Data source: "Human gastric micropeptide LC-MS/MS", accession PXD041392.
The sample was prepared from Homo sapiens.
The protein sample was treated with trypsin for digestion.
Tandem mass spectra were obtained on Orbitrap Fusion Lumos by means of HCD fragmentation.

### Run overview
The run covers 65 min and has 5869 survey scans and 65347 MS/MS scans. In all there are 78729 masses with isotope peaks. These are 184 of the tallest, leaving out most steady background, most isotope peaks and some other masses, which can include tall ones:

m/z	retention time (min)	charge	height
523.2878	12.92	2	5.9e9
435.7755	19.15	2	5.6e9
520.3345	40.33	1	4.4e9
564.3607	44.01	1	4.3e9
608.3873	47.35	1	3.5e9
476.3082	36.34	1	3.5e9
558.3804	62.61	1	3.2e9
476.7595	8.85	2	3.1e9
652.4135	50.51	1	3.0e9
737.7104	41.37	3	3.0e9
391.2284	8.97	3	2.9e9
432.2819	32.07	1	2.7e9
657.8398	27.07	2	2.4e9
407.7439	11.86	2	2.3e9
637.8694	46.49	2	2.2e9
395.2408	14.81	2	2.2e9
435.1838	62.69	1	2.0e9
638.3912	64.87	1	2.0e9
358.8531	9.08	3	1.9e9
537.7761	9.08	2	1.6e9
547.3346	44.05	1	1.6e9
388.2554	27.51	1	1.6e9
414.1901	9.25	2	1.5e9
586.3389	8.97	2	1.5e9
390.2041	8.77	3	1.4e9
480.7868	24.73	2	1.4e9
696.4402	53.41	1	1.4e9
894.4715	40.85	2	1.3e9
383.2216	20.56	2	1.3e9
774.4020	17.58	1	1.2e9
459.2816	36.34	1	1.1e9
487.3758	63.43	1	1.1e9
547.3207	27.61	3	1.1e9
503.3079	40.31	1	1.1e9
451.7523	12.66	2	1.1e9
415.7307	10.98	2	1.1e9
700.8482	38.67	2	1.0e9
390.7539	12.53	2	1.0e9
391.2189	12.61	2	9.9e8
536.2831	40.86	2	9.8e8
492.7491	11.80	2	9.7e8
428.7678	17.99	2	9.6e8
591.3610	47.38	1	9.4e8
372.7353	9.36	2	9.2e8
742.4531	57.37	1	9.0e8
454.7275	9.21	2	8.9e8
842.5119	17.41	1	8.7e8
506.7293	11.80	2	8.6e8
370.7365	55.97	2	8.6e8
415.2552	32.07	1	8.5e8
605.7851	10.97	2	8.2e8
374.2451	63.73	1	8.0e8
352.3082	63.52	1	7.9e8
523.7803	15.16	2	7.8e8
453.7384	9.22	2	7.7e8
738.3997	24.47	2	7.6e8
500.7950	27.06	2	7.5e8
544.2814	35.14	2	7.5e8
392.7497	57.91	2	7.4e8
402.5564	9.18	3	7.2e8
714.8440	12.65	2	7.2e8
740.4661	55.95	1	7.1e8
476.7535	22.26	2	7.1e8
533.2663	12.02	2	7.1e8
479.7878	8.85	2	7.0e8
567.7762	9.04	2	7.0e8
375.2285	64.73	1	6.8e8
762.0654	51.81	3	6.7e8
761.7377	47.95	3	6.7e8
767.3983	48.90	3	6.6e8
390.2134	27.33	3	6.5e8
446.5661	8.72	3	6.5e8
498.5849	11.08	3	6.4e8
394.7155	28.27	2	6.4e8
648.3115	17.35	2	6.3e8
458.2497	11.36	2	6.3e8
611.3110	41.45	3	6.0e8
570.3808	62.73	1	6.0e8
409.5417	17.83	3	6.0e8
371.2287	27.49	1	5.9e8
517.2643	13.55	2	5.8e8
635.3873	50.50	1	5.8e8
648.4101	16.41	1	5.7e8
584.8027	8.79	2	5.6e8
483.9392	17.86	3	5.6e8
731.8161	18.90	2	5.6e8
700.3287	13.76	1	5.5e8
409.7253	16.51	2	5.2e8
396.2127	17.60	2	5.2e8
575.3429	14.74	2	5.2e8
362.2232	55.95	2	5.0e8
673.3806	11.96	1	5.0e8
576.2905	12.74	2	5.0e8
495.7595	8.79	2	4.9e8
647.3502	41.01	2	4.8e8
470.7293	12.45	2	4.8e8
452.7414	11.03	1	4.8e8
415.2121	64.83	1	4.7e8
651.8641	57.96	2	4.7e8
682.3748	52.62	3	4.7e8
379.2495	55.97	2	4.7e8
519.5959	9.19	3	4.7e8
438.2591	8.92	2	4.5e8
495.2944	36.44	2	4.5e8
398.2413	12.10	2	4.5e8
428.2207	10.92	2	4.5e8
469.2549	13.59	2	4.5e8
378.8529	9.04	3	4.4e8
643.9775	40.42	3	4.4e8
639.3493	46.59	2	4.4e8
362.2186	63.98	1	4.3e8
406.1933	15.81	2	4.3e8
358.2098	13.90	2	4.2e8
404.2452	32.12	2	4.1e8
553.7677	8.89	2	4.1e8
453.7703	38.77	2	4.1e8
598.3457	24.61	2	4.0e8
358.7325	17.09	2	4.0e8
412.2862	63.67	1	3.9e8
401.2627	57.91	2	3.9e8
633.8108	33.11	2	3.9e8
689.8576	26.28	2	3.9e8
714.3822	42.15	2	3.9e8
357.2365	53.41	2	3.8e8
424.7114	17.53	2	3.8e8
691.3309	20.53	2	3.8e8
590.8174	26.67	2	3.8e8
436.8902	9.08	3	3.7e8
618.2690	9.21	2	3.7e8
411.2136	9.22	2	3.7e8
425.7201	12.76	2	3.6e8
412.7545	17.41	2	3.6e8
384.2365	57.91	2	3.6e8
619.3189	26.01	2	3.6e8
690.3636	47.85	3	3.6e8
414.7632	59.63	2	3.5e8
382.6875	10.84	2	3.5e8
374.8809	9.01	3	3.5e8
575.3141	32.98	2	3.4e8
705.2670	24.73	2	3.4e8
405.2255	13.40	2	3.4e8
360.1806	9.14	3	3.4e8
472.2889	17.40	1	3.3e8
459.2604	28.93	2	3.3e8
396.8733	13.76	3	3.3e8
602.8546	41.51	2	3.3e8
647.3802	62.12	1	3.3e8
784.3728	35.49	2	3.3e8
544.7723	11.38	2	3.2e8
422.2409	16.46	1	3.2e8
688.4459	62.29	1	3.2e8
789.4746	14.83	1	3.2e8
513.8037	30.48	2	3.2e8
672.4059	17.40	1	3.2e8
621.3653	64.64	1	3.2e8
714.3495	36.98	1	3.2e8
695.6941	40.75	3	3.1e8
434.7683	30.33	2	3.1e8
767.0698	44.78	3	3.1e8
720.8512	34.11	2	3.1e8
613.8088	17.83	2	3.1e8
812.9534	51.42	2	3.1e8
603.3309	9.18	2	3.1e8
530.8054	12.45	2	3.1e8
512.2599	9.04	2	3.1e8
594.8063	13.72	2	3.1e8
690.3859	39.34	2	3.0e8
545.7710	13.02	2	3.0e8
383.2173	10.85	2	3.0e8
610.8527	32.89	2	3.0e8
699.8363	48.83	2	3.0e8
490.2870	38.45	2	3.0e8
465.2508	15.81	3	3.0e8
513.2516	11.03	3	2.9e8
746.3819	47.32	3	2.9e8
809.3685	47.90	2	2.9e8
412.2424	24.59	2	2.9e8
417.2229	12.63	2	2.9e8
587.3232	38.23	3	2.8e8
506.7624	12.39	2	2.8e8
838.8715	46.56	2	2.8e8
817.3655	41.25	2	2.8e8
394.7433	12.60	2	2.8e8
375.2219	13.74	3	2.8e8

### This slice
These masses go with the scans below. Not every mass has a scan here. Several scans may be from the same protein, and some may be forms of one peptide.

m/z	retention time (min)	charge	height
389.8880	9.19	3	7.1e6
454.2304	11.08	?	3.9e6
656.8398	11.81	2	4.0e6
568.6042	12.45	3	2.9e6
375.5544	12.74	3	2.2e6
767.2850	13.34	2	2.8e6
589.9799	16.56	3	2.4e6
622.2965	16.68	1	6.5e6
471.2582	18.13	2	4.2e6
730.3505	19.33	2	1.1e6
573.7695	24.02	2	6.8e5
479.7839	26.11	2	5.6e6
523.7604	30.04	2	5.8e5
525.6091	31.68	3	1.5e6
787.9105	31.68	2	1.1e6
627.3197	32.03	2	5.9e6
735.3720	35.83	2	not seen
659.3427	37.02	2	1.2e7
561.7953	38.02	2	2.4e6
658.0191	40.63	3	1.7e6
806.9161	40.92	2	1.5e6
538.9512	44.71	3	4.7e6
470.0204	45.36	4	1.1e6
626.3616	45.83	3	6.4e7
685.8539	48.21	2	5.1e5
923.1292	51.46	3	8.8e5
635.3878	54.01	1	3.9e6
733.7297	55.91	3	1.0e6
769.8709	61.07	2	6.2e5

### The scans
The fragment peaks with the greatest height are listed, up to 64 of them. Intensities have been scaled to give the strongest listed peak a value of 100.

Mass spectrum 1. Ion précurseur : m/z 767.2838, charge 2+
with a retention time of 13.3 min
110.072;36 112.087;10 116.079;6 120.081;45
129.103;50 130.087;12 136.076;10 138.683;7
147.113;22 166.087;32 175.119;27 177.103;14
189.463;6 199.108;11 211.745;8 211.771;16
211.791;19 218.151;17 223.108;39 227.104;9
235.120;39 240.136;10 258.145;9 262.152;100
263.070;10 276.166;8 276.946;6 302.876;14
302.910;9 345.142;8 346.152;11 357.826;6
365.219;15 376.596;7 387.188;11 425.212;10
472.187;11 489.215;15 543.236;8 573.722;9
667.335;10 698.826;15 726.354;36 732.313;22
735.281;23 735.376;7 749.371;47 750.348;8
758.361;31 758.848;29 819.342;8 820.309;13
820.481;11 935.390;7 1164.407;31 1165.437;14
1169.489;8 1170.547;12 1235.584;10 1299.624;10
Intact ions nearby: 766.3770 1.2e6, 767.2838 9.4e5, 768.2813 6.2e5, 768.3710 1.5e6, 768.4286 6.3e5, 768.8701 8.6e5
Call: KEESEESDDDM[+15.9949]GF (confidence 99%)
Peak assignments:
| m/z | ion |
|---|---|
| 120.081 | immonium F |
| 166.087 | y1 |
| 223.108 | y2 |
| 240.136 | b2-H2O |
| 258.145 | b2 |
| 387.188 | b3 |
| 732.313 | b6 |
| 735.281 | p-CH4SO 2+ |
| 819.342 | b7 |

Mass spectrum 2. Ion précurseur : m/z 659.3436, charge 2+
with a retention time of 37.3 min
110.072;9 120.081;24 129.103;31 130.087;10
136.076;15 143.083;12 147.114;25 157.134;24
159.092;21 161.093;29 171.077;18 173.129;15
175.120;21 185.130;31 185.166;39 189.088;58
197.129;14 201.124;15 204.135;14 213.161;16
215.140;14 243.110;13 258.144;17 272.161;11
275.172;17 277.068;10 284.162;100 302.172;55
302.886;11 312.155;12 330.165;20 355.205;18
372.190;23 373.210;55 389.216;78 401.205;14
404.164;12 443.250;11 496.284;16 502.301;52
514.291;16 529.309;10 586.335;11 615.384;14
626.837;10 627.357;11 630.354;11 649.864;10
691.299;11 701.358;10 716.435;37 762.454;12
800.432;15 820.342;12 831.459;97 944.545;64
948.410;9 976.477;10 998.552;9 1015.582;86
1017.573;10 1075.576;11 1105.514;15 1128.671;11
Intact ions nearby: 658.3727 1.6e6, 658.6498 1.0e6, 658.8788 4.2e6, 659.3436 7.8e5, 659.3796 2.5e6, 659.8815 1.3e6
Call: VIELENWTEGK (confidence 90%)
Peak assignments:
| m/z | ion |
|---|---|
| 129.103 | y1-H2O |
| 130.087 | y1-NH3 |
| 147.114 | y1 |
| 159.092 | immonium W |
| 185.166 | a2 |
| 204.135 | y2 |
| 213.161 | b2 |
| 976.477 | y8 |
| 1105.514 | y9 |

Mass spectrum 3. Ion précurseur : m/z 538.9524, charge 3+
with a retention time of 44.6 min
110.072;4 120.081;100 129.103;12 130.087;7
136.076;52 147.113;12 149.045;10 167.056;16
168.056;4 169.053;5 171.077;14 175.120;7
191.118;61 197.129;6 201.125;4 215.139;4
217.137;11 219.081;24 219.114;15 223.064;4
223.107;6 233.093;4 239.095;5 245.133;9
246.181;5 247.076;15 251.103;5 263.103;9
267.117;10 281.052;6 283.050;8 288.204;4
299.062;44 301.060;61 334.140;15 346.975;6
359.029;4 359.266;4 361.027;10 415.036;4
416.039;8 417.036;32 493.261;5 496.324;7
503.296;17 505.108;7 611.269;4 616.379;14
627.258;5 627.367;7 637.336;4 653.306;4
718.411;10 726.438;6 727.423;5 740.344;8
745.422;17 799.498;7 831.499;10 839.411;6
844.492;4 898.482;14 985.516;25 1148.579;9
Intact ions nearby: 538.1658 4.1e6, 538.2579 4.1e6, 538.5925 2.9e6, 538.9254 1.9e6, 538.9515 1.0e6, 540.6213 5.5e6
Call: EIEQEAAVELSQLR (confidence 90%)
Peak assignments:
| m/z | ion |
|---|---|
| 175.120 | y1 |
| 215.139 | a2 |
| 288.204 | y2 |
| 503.296 | y4 |
| 611.269 | b5-H2O |
| 616.379 | y5 |
| 745.422 | y6 |
| 844.492 | y7 |
Probably co-isolated: AFDMYSGDVMHLVK, 3+, precursor 538.26. Ions: y1 147.113, b2 219.114, y2 246.181, b3 334.140, y3 359.266, y4 496.324, y5 627.367, y6 726.438, y8 898.482, y9 985.516, y10 1148.579

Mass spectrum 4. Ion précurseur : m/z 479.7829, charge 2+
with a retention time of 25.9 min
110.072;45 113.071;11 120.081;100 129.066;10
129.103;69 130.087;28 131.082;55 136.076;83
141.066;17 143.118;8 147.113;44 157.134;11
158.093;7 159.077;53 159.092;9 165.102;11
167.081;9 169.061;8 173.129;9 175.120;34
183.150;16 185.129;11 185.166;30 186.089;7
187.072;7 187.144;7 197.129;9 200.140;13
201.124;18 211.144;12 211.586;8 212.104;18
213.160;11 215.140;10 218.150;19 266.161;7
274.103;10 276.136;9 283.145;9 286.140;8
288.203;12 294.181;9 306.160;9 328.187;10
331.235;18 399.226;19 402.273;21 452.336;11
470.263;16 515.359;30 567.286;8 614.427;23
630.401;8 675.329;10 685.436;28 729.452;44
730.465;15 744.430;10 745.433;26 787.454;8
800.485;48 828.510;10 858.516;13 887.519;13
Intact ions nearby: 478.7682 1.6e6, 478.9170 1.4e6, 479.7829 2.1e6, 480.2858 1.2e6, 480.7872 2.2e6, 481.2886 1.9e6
Call: ASADVLALAK (confidence 99%)
Peak assignments:
| m/z | ion |
|---|---|
| 129.103 | y1-H2O |
| 130.087 | y1-NH3 |
| 131.082 | a2 |
| 141.066 | b2-H2O |
| 147.113 | y1 |
| 159.077 | b2 |
| 200.140 | y2-H2O |
| 201.124 | y2-NH3 |
| 212.104 | b3-H2O |
| 218.150 | y2 |
| 274.103 | internal SAD |
| 286.140 | internal ADV |
| 328.187 | internal DVL |
| 331.235 | y3 |
| 399.226 | internal ADVL |
| 402.273 | y4 |
| 515.359 | y5 |
| 614.427 | y6 |
| 729.452 | y7 |
| 800.485 | y8 |
| 887.519 | y9 |

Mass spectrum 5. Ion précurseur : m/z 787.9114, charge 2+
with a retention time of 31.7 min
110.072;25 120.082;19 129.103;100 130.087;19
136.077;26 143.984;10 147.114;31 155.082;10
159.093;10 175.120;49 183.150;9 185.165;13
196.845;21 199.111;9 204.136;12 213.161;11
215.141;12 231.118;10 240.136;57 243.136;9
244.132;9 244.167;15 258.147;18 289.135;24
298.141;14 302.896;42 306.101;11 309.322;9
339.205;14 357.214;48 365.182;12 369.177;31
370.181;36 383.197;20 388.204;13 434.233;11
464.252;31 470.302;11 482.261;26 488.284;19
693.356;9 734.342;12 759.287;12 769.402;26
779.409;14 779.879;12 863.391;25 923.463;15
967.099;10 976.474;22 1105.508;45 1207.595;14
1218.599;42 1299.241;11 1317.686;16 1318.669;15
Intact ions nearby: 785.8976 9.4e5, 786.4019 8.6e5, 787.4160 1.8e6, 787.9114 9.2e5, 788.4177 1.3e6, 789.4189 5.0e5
Against scan 2, the neutral mass is about 257.14 Da heavier. Recurring here: that scan's y1, y2, y8 and y9. Shifted by that mass: scan 2's b2 to 470.302 (b4 here).
Call: EKVIELENWTEGK (confidence 99%)
Peak assignments:
| m/z | ion |
|---|---|
| 129.103 | y1-H2O |
| 130.087 | y1-NH3 |
| 147.114 | y1 |
| 159.093 | immonium W |
| 204.136 | y2 |
| 240.136 | b2-H2O |
| 258.147 | b2 |
| 339.205 | b3-H2O |
| 357.214 | b3 |
| 434.233 | y4 |
| 470.302 | b4 |
| 734.342 | y6 |
| 779.409 | p-NH3 2+ |
| 863.391 | y7 |
| 976.474 | y8 |
| 1105.508 | y9 |
| 1218.599 | y10 |
| 1317.686 | y11 |

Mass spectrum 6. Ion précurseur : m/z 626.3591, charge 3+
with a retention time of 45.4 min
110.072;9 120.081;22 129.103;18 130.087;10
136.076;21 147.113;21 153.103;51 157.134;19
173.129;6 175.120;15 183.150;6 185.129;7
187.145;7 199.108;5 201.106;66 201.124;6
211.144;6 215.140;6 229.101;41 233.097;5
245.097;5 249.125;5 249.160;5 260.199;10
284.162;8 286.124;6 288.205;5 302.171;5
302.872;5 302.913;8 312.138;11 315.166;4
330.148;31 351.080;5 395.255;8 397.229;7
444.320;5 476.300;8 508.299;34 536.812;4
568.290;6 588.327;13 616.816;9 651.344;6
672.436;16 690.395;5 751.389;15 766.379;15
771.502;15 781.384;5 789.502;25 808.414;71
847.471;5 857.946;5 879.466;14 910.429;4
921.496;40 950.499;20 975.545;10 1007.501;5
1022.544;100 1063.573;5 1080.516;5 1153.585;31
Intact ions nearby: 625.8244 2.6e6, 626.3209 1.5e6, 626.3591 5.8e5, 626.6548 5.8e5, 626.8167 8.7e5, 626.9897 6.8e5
Call: ALNSIIDVYHKYSLIK (confidence 90%)
Peak assignments:
| m/z | ion |
|---|---|
| 110.072 | immonium H |
| 129.103 | y1-H2O |
| 130.087 | y1-NH3 |
| 136.076 | immonium Y |
| 147.113 | y1 |
| 157.134 | a2 |
| 185.129 | b2 |
| 187.145 | y3 2+ |
| 260.199 | y2 |
Probably co-isolated: PMTLGYWNIR, 2+, precursor 625.82. Ions: y1 175.120, b2 229.101, y2 288.205, b3 330.148, y4 588.327, y5 751.389, y6 808.414, y7 921.496, y8 1022.544, y9 1153.585

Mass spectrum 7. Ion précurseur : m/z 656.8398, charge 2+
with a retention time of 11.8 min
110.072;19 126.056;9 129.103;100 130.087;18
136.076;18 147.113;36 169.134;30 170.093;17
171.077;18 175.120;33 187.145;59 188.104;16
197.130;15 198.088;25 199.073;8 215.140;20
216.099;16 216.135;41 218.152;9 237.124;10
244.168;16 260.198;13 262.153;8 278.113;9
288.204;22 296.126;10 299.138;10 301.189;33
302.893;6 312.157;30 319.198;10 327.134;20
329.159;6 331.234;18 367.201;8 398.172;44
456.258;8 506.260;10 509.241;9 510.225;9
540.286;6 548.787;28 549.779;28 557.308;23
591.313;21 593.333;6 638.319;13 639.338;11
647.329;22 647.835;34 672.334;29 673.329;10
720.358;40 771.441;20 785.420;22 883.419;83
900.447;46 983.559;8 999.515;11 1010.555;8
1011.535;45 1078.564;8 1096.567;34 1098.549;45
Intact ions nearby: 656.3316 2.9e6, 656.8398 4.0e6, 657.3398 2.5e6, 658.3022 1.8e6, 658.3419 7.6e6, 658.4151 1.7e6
Call: TLSKYESSEIR (confidence 95%)
Peak assignments:
| m/z | ion |
|---|---|
| 136.076 | immonium Y |
| 175.120 | y1 |
| 187.145 | a2 |
| 197.130 | b2-H2O |
| 215.140 | b2 |
| 288.204 | y2 |
| 506.260 | y8 2+ |
| 549.779 | y9 2+ |
| 591.313 | y5 |
| 593.333 | b5 |
| 647.835 | p-H2O 2+ |
| 720.358 | y6 |
| 883.419 | y7 |
| 1098.549 | y9 |
Probably co-isolated: QSPVDIDTHTAK, 2+, precursor 656.33. Ions: y1 147.113, b2 216.099, y2 218.152, y3 319.198, y4 456.258, y5 557.308, y6 672.334, y7 785.420, y8 900.447, y9 999.515, y10 1096.567

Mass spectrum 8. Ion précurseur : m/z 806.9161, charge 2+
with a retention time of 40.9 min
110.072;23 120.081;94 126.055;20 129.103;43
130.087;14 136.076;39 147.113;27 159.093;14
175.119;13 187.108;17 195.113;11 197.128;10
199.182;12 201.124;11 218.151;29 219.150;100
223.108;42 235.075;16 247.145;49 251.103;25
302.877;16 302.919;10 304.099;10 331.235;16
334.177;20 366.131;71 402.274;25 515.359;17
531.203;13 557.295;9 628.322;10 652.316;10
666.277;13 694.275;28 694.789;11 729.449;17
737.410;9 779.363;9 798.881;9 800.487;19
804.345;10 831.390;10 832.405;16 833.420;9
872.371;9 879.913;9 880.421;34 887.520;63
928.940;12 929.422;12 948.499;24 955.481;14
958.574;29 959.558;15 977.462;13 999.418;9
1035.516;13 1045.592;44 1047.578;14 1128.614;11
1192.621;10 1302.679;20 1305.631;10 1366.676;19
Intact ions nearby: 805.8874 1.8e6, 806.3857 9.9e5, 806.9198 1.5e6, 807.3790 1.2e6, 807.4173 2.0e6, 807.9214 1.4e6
Against scan 4, this peptide measures about 654.27 Da heavier. Recurring here: that scan's y1, y2, y3, y4, y5, y7, y8 and y9.
Call: FVSSM[+15.9949]SASADVLALAK (confidence 99%)
Peak assignments:
| m/z | ion |
|---|---|
| 120.081 | immonium F |
| 129.103 | y1-H2O |
| 130.087 | y1-NH3 |
| 147.113 | y1 |
| 187.108 | internal VS |
| 201.124 | y2-NH3 |
| 218.151 | y2 |
| 219.150 | a2 |
| 235.075 | internal SM[+15.9949] |
| 247.145 | b2 |
| 331.235 | y3 |
| 334.177 | b3 |
| 402.274 | y4 |
| 515.359 | y5 |
| 729.449 | y7 |
| 800.487 | y8 |
| 887.520 | y9 |
| 958.574 | y10 |
| 999.418 | b10 |
| 1045.592 | y11 |
| 1192.621 | y12 |
| 1366.676 | y14 |

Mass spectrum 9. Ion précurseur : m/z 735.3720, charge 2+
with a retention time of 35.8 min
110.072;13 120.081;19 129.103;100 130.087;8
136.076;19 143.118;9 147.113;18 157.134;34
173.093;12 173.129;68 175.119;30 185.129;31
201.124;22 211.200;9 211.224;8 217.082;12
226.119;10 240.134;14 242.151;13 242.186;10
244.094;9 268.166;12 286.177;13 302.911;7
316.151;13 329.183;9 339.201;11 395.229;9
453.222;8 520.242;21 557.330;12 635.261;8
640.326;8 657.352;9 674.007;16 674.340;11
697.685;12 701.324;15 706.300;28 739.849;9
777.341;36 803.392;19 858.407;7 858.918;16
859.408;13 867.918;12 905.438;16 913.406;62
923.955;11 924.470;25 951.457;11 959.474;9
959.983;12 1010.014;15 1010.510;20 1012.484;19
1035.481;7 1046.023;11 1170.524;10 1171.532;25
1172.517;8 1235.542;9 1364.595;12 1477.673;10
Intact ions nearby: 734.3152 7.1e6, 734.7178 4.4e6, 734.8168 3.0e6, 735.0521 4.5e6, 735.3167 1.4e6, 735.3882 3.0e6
Call: TDIKVPDFSEYR (confidence 80%)
Peak assignments:
| m/z | ion |
|---|---|
| 120.081 | immonium F |
| 136.076 | immonium Y |
| 175.119 | y1 |
| 217.082 | b2 |
| 557.330 | b5 |
| 701.324 | y5 |
| 913.406 | y7 |

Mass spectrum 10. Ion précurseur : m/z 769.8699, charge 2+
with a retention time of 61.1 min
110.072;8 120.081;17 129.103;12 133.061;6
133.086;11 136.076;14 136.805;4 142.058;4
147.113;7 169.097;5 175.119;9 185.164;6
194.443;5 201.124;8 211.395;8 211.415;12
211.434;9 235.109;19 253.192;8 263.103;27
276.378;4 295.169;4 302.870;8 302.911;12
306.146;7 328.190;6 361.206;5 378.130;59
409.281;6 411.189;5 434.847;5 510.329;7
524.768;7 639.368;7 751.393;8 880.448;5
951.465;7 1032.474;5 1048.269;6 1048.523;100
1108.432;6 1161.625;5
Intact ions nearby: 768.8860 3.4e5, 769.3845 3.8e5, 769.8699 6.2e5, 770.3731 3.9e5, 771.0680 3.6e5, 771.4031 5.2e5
Call: DFDIPAEFSGVWR (confidence 99%)
Peak assignments:
| m/z | ion |
|---|---|
| 120.081 | immonium F |
| 169.097 | internal PA |
| 175.119 | y1 |
| 235.109 | a2 |
| 263.103 | b2 |
| 378.130 | b3 |
| 524.768 | y9 2+ |
| 751.393 | y6 |
| 880.448 | y7 |
| 951.465 | y8 |
| 1048.523 | y9 |
| 1161.625 | y10 |

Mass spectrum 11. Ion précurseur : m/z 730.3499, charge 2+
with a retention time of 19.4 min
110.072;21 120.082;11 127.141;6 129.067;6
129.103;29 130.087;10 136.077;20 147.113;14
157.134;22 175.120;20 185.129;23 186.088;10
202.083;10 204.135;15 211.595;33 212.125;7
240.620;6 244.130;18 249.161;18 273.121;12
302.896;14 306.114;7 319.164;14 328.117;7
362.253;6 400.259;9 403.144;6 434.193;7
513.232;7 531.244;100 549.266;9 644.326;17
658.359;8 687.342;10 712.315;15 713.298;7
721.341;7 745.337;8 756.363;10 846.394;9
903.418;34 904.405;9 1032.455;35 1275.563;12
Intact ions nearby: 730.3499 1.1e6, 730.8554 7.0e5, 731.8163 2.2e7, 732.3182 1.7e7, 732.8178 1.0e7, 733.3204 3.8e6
Call: LASGVEGSDIPDDGK (confidence 99%)
Peak assignments:
| m/z | ion |
|---|---|
| 129.103 | y1-H2O |
| 130.087 | y1-NH3 |
| 147.113 | y1 |
| 157.134 | a2 |
| 185.129 | b2 |
| 204.135 | y2 |
| 244.130 | internal SGV |
| 319.164 | y3 |
| 328.117 | internal PDD |
| 434.193 | y4 |
| 513.232 | y5-H2O |
| 531.244 | y5 |
| 644.326 | y6 |
| 721.341 | p-H2O 2+ |
| 846.394 | y8 |
| 903.418 | y9 |
| 1032.455 | y10 |
| 1275.563 | y13 |

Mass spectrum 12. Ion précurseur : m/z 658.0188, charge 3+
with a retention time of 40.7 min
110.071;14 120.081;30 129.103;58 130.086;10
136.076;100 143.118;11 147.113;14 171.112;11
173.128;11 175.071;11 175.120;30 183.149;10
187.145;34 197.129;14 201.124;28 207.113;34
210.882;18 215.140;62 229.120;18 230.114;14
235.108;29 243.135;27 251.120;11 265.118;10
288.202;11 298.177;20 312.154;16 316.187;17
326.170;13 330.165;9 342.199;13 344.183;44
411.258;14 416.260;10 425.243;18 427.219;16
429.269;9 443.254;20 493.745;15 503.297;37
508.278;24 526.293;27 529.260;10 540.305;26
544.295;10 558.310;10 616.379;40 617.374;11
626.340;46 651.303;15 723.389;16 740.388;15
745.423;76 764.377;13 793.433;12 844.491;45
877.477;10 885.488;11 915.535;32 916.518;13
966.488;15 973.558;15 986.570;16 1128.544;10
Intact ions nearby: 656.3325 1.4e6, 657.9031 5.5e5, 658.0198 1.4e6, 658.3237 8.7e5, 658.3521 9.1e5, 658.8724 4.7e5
Relative to scan 3, this peptide measures about 357.20 Da heavier. Recurring here: that scan's y1, y2, y4, y5, y6 and y7.
Call: TQKEIEQEAAVELSQLR (confidence 99%)
Peak assignments:
| m/z | ion |
|---|---|
| 175.120 | y1 |
| 230.114 | b2 |
| 288.202 | y2 |
| 312.154 | internal ELS-H2O |
| 330.165 | internal ELS |
| 416.260 | y3 |
| 493.745 | b8 2+ |
| 503.297 | y4 |
| 529.260 | b9 2+ |
| 558.310 | y10 2+ |
| 616.379 | y5 |
| 745.423 | y6 |
| 844.491 | y7 |
| 915.535 | y8 |
| 986.570 | y9 |
| 1128.544 | b10 |

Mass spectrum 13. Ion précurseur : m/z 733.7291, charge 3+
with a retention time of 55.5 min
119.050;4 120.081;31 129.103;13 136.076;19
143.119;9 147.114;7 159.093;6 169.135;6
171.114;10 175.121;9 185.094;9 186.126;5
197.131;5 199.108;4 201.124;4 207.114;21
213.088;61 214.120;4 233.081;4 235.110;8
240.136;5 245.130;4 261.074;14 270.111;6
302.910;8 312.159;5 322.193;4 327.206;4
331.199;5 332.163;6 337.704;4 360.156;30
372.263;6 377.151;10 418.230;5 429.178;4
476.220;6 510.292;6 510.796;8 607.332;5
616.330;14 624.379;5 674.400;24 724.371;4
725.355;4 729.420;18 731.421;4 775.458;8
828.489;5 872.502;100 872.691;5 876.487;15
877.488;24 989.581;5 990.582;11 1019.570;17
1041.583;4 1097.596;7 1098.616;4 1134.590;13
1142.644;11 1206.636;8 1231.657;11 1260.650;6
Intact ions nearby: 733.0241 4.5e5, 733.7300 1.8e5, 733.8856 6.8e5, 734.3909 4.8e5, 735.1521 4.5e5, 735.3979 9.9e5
Call: SDPVTLNVLYGPDVPTISPSK (confidence 90%)
Peak assignments:
| m/z | ion |
|---|---|
| 129.103 | y1-H2O |
| 136.076 | immonium Y |
| 147.114 | y1 |
| 331.199 | y3 |
| 418.230 | y4 |
| 729.420 | y7 |
| 828.489 | y8 |
| 1097.596 | y11 |
| 1260.650 | y12 |
Probably co-isolated: FDNVLPVSLAFDK, 2+, precursor 732.89. Ions: b3 377.151, b4 476.220, y8 876.487, y9 989.581

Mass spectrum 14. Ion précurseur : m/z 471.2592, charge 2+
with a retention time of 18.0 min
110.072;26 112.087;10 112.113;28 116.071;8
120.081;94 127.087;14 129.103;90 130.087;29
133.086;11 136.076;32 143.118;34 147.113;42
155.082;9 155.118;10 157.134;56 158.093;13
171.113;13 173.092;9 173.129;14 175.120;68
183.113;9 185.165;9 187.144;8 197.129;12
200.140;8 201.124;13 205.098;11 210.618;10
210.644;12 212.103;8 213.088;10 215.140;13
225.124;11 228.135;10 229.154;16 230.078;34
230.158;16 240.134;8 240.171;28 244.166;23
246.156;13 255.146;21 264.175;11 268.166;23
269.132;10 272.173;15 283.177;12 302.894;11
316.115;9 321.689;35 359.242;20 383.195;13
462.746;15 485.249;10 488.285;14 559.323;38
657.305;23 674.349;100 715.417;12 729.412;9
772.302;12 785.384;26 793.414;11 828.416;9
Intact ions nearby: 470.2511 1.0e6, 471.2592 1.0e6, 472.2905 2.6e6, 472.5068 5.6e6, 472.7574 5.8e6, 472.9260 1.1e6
Call: [+26.0157]-LQDAEIAR (confidence 90%)
Peak assignments:
| m/z | ion |
|---|---|
| 112.087 | immonium R-NH3 |
| 112.113 | a1 |
| 158.093 | y1-NH3 |
| 175.120 | y1 |
| 240.171 | a2 |
| 246.156 | y2 |
| 268.166 | b2 |
| 316.115 | internal DAE |
| 359.242 | y3 |
| 383.195 | b3 |
| 462.746 | p-NH3 2+ |
| 488.285 | y4 |
| 559.323 | y5 |
| 674.349 | y6 |
| 785.384 | y7-NH3 |

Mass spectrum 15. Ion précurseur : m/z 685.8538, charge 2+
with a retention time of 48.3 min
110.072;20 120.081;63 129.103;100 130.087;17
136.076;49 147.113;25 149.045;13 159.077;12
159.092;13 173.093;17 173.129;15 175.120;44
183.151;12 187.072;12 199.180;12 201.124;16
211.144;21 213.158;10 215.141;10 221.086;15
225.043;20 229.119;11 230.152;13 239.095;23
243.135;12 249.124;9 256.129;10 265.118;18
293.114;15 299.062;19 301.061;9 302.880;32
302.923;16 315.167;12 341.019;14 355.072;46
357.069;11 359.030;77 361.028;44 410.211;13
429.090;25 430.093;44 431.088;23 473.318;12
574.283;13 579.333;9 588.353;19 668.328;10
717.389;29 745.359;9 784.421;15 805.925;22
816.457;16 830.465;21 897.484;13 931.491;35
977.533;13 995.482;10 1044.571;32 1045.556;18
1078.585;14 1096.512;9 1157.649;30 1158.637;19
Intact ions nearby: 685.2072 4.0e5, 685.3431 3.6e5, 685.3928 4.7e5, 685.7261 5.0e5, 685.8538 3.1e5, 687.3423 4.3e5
Call: YETFISDVLQR (confidence 75%)
Peak assignments:
| m/z | ion |
|---|---|
| 120.081 | immonium F |
| 136.076 | immonium Y |
| 175.120 | y1 |
| 265.118 | a2 |
| 293.114 | b2 |
| 717.389 | y6 |
| 830.465 | y7 |
| 977.533 | y8 |
| 1078.585 | y9 |

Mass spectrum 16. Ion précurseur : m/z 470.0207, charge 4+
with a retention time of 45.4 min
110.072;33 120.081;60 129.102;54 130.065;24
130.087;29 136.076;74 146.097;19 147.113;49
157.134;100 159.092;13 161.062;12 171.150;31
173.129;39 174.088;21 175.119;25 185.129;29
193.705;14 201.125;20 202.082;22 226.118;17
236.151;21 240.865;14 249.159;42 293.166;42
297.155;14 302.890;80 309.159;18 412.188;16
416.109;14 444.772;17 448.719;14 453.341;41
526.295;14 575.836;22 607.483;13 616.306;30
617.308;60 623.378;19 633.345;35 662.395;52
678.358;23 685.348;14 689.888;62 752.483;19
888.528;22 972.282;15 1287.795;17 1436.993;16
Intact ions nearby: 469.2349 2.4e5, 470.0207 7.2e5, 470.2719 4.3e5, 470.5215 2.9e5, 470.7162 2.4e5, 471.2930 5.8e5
Call: ALNSIIDVYHKYSLIK (confidence 99%)
Peak assignments:
| m/z | ion |
|---|---|
| 110.072 | immonium H |
| 129.102 | y1-H2O |
| 130.087 | y1-NH3 |
| 136.076 | immonium Y |
| 147.113 | y1 |
| 157.134 | a2 |
| 185.129 | b2 |
| 444.772 | y7 2+ |
| 526.295 | y8 2+ |
| 575.836 | y9 2+ |
| 623.378 | y5 |
| 633.345 | y10 2+ |
| 689.888 | y11 2+ |
| 888.528 | y7 |

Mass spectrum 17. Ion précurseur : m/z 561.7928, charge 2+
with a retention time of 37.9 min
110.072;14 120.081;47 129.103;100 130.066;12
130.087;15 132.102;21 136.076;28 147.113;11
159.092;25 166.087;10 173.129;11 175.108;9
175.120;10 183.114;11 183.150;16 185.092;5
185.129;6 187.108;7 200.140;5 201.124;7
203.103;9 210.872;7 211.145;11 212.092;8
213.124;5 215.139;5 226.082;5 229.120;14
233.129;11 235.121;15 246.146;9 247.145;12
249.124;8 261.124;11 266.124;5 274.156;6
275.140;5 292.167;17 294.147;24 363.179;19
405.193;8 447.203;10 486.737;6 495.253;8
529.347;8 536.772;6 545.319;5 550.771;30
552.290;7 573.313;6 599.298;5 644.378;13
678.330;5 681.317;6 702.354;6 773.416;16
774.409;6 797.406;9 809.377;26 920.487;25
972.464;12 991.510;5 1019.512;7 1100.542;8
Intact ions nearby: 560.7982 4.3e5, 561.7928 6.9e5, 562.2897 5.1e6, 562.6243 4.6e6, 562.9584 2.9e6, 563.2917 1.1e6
Call: TTFEDLIQR (confidence 99%)
Peak assignments:
| m/z | ion |
|---|---|
| 120.081 | immonium F |
| 175.108 | a2 |
| 175.120 | y1 |
| 185.092 | b2-H2O |
| 203.103 | b2 |
| 529.347 | y4 |
| 644.378 | y5 |
| 773.416 | y6 |
| 920.487 | y7 |

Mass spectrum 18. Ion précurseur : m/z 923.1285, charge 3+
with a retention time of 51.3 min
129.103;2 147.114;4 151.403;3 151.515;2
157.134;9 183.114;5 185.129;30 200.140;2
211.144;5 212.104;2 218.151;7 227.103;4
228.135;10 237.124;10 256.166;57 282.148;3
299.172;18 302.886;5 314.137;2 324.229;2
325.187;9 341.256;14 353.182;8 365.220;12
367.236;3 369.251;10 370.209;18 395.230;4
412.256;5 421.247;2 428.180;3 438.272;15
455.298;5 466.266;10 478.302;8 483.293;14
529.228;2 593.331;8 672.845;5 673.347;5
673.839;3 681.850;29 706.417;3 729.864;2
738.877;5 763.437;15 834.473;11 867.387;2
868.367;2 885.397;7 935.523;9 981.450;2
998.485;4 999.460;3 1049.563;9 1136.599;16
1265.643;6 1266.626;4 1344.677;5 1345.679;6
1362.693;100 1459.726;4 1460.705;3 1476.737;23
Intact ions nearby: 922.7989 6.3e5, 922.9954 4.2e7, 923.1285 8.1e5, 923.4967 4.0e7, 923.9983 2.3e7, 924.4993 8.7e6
Call: no reliable match

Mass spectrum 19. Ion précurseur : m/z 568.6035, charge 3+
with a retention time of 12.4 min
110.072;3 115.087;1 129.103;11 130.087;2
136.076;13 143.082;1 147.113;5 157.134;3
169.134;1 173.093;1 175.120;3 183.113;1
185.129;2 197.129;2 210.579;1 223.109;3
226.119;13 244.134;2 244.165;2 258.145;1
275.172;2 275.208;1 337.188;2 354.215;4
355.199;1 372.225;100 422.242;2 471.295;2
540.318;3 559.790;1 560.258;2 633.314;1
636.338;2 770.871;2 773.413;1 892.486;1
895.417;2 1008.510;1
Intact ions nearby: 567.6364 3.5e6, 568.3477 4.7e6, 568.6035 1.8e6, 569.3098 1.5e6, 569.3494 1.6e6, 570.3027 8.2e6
Call: YSTSHGFYEEEVKK (confidence 90%)
Peak assignments:
| m/z | ion |
|---|---|
| 110.072 | immonium H |
| 129.103 | y1-H2O |
| 130.087 | y1-NH3 |
| 136.076 | immonium Y |
| 147.113 | y1 |
| 223.109 | a2 |
| 275.208 | y2 |
| 633.314 | y10 2+ |
| 770.871 | y13 2+ |

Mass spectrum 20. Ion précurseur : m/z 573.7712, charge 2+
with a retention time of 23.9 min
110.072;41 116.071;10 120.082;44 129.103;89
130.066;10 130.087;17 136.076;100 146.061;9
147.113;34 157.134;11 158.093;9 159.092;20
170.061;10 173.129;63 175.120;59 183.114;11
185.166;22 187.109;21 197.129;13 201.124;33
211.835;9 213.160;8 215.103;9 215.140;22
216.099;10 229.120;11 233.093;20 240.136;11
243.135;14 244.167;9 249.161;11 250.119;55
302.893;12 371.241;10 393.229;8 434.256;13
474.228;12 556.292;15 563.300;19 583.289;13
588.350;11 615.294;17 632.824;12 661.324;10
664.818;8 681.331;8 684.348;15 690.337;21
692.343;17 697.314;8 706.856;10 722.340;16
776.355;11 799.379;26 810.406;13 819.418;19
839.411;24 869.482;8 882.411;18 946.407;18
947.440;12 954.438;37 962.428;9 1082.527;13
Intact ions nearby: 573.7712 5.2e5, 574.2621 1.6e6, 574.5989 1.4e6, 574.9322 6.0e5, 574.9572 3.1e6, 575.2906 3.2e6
Call: SLM[+15.9949]DQYFAR (confidence 99%)
Peak assignments:
| m/z | ion |
|---|---|
| 120.082 | immonium F |
| 136.076 | immonium Y |
| 158.093 | y1-NH3 |
| 173.129 | a2 |
| 175.120 | y1 |
| 183.114 | b2-H2O |
| 201.124 | b2 |
| 393.229 | y3 |
| 556.292 | y4 |
| 684.348 | y5 |
| 799.379 | y6 |
| 882.411 | y7-CH4SO |
| 946.407 | y7 |

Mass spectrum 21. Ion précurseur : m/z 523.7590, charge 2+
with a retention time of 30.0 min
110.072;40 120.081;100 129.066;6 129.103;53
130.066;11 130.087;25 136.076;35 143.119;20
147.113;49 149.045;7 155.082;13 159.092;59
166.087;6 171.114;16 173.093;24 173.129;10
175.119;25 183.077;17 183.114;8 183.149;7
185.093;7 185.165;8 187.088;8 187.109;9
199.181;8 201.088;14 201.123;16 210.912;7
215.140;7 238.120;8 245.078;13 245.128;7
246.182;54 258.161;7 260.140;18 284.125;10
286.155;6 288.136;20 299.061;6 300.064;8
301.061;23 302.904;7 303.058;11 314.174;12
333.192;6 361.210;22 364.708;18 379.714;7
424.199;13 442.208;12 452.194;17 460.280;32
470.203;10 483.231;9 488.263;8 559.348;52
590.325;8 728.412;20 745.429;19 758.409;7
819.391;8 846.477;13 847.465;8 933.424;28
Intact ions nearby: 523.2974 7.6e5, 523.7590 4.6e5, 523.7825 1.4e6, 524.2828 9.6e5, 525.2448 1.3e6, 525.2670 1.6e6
Call: IGGDQGWWK (confidence 99%)
Peak assignments:
| m/z | ion |
|---|---|
| 129.103 | y1-H2O |
| 130.087 | y1-NH3 |
| 143.119 | a2 |
| 147.113 | y1 |
| 159.092 | immonium W |
| 171.114 | b2 |
| 333.192 | y2 |
| 933.424 | y8 |
Probably co-isolated: EATWVVDVK, 2+, precursor 523.78. Ions: b2 201.088, y2 246.182, y3 361.210, y4 460.280, y5 559.348, y6 745.429, y7 846.477

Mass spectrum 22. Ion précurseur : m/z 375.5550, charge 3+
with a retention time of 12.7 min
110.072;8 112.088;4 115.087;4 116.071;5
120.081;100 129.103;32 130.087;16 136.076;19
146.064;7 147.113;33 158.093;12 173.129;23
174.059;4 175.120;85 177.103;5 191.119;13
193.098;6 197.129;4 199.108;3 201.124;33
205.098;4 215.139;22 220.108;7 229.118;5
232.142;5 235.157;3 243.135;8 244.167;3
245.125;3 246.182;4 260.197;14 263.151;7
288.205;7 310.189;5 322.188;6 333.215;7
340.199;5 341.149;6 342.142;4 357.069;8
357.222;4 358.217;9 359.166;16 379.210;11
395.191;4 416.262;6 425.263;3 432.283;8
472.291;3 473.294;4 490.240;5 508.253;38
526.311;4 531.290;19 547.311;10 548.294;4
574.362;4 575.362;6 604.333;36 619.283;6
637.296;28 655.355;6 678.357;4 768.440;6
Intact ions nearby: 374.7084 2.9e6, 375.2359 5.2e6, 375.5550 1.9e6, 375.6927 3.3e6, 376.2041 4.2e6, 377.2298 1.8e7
Call: KDILETHLR (confidence 99%)
Peak assignments:
| m/z | ion |
|---|---|
| 110.072 | immonium H |
| 112.088 | immonium R-NH3 |
| 158.093 | y1-NH3 |
| 175.120 | y1 |
| 288.205 | y2 |
| 425.263 | y3 |
| 526.311 | y4 |
| 655.355 | y5 |
| 768.440 | y6 |

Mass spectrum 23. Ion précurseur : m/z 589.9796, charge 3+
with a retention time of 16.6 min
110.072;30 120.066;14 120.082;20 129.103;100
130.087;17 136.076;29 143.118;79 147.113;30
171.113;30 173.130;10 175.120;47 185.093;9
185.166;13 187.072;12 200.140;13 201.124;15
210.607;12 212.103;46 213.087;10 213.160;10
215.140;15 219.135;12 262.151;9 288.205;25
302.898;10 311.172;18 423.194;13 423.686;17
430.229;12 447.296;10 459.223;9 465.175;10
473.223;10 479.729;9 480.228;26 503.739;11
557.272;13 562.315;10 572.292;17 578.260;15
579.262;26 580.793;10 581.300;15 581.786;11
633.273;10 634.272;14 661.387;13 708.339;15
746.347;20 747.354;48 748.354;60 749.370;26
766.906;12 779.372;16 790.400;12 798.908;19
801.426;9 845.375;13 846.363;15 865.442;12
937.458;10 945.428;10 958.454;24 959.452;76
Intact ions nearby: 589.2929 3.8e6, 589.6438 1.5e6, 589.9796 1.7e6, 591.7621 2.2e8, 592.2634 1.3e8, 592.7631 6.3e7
Call: GLVDKFNQGM[+15.9949]VDTAKK as its M+1 isotope (confidence 90%)
Peak assignments:
| m/z | ion |
|---|---|
| 120.082 | immonium F |
| 129.103 | y1-H2O |
| 130.087 | y1-NH3 |
| 143.118 | a2 |
| 147.113 | y1 |
| 171.113 | b2 |
| 447.296 | y4 |
| 562.315 | y5 |
| 661.387 | y6 |
| 749.370 | y13 2+ |
| 766.906 | y14-CH4SO 2+ |
| 790.400 | y7-H2O |
| 798.908 | y14 2+ |
| 865.442 | y8 |

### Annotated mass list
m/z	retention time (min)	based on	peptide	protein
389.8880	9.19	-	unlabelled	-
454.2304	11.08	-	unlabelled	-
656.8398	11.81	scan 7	TLSKYESSEIR	CRELD2
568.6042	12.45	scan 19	YSTSHGFYEEEVKK	ECHDC1
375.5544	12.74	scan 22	KDILETHLR	PRKDC
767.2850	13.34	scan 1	KEESEESDDDM[+15.9949]GF	RPLP2 (or a close relative)
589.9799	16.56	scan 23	GLVDKFNQGM[+15.9949]VDTAKK as its M+1 isotope	CRELD2
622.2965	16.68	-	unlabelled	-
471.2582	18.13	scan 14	[+26.0157]-LQDAEIAR	S100A6
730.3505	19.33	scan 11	LASGVEGSDIPDDGK	OXSR1
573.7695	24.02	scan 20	SLM[+15.9949]DQYFAR	EIF4G2
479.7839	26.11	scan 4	ASADVLALAK	UQCRFS1 (or a close relative)
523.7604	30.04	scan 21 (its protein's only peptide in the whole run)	IGGDQGWWK	VAV2 (rests on one peptide)
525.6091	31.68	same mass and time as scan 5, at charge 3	EKVIELENWTEGK	ECHDC1
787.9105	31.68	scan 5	EKVIELENWTEGK	ECHDC1
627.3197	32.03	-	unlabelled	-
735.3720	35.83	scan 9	TDIKVPDFSEYR (uncertain)	UQCRFS1 (or a close relative), if the peptide is right
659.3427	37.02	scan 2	VIELENWTEGK	ECHDC1
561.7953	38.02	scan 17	TTFEDLIQR	SEC31A
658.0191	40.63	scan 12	TQKEIEQEAAVELSQLR	UQCRFS1
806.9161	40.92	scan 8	FVSSM[+15.9949]SASADVLALAK	UQCRFS1 (or a close relative)
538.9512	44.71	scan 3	EIEQEAAVELSQLR	UQCRFS1
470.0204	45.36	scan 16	ALNSIIDVYHKYSLIK	S100A8
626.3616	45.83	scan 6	ALNSIIDVYHKYSLIK	S100A8
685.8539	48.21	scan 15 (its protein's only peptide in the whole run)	YETFISDVLQR (uncertain)	UXT, if the peptide is right (rests on one peptide)
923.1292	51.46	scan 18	unlabelled	-
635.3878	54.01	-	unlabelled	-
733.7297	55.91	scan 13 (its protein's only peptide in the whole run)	SDPVTLNVLYGPDVPTISPSK	CEACAM6 (rests on one peptide)
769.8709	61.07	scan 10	DFDIPAEFSGVWR	CLIC2

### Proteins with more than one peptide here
- Scans 2, 5 and 19: 3 peptides of Ethylmalonyl-CoA decarboxylase (ECHDC1, Q9NTX5). These scans cover residues 32-45 and 88-100 of its 307 residues.
- Scans 3, 4, 8 and 12: 4 peptides of Cytochrome b-c1 complex subunit Rieske, mitochondrial (UQCRFS1, P47985). These scans cover residues 136-151 and 180-196 of its 274 residues. 2 of the peptides could also come from a close relative. Scan 9 may belong here too.
- Scans 7 and 23: 2 peptides of Protein disulfide isomerase CRELD2 (CRELD2, Q6UXH1). These scans cover residues 36-51 and 64-74 of its 353 residues.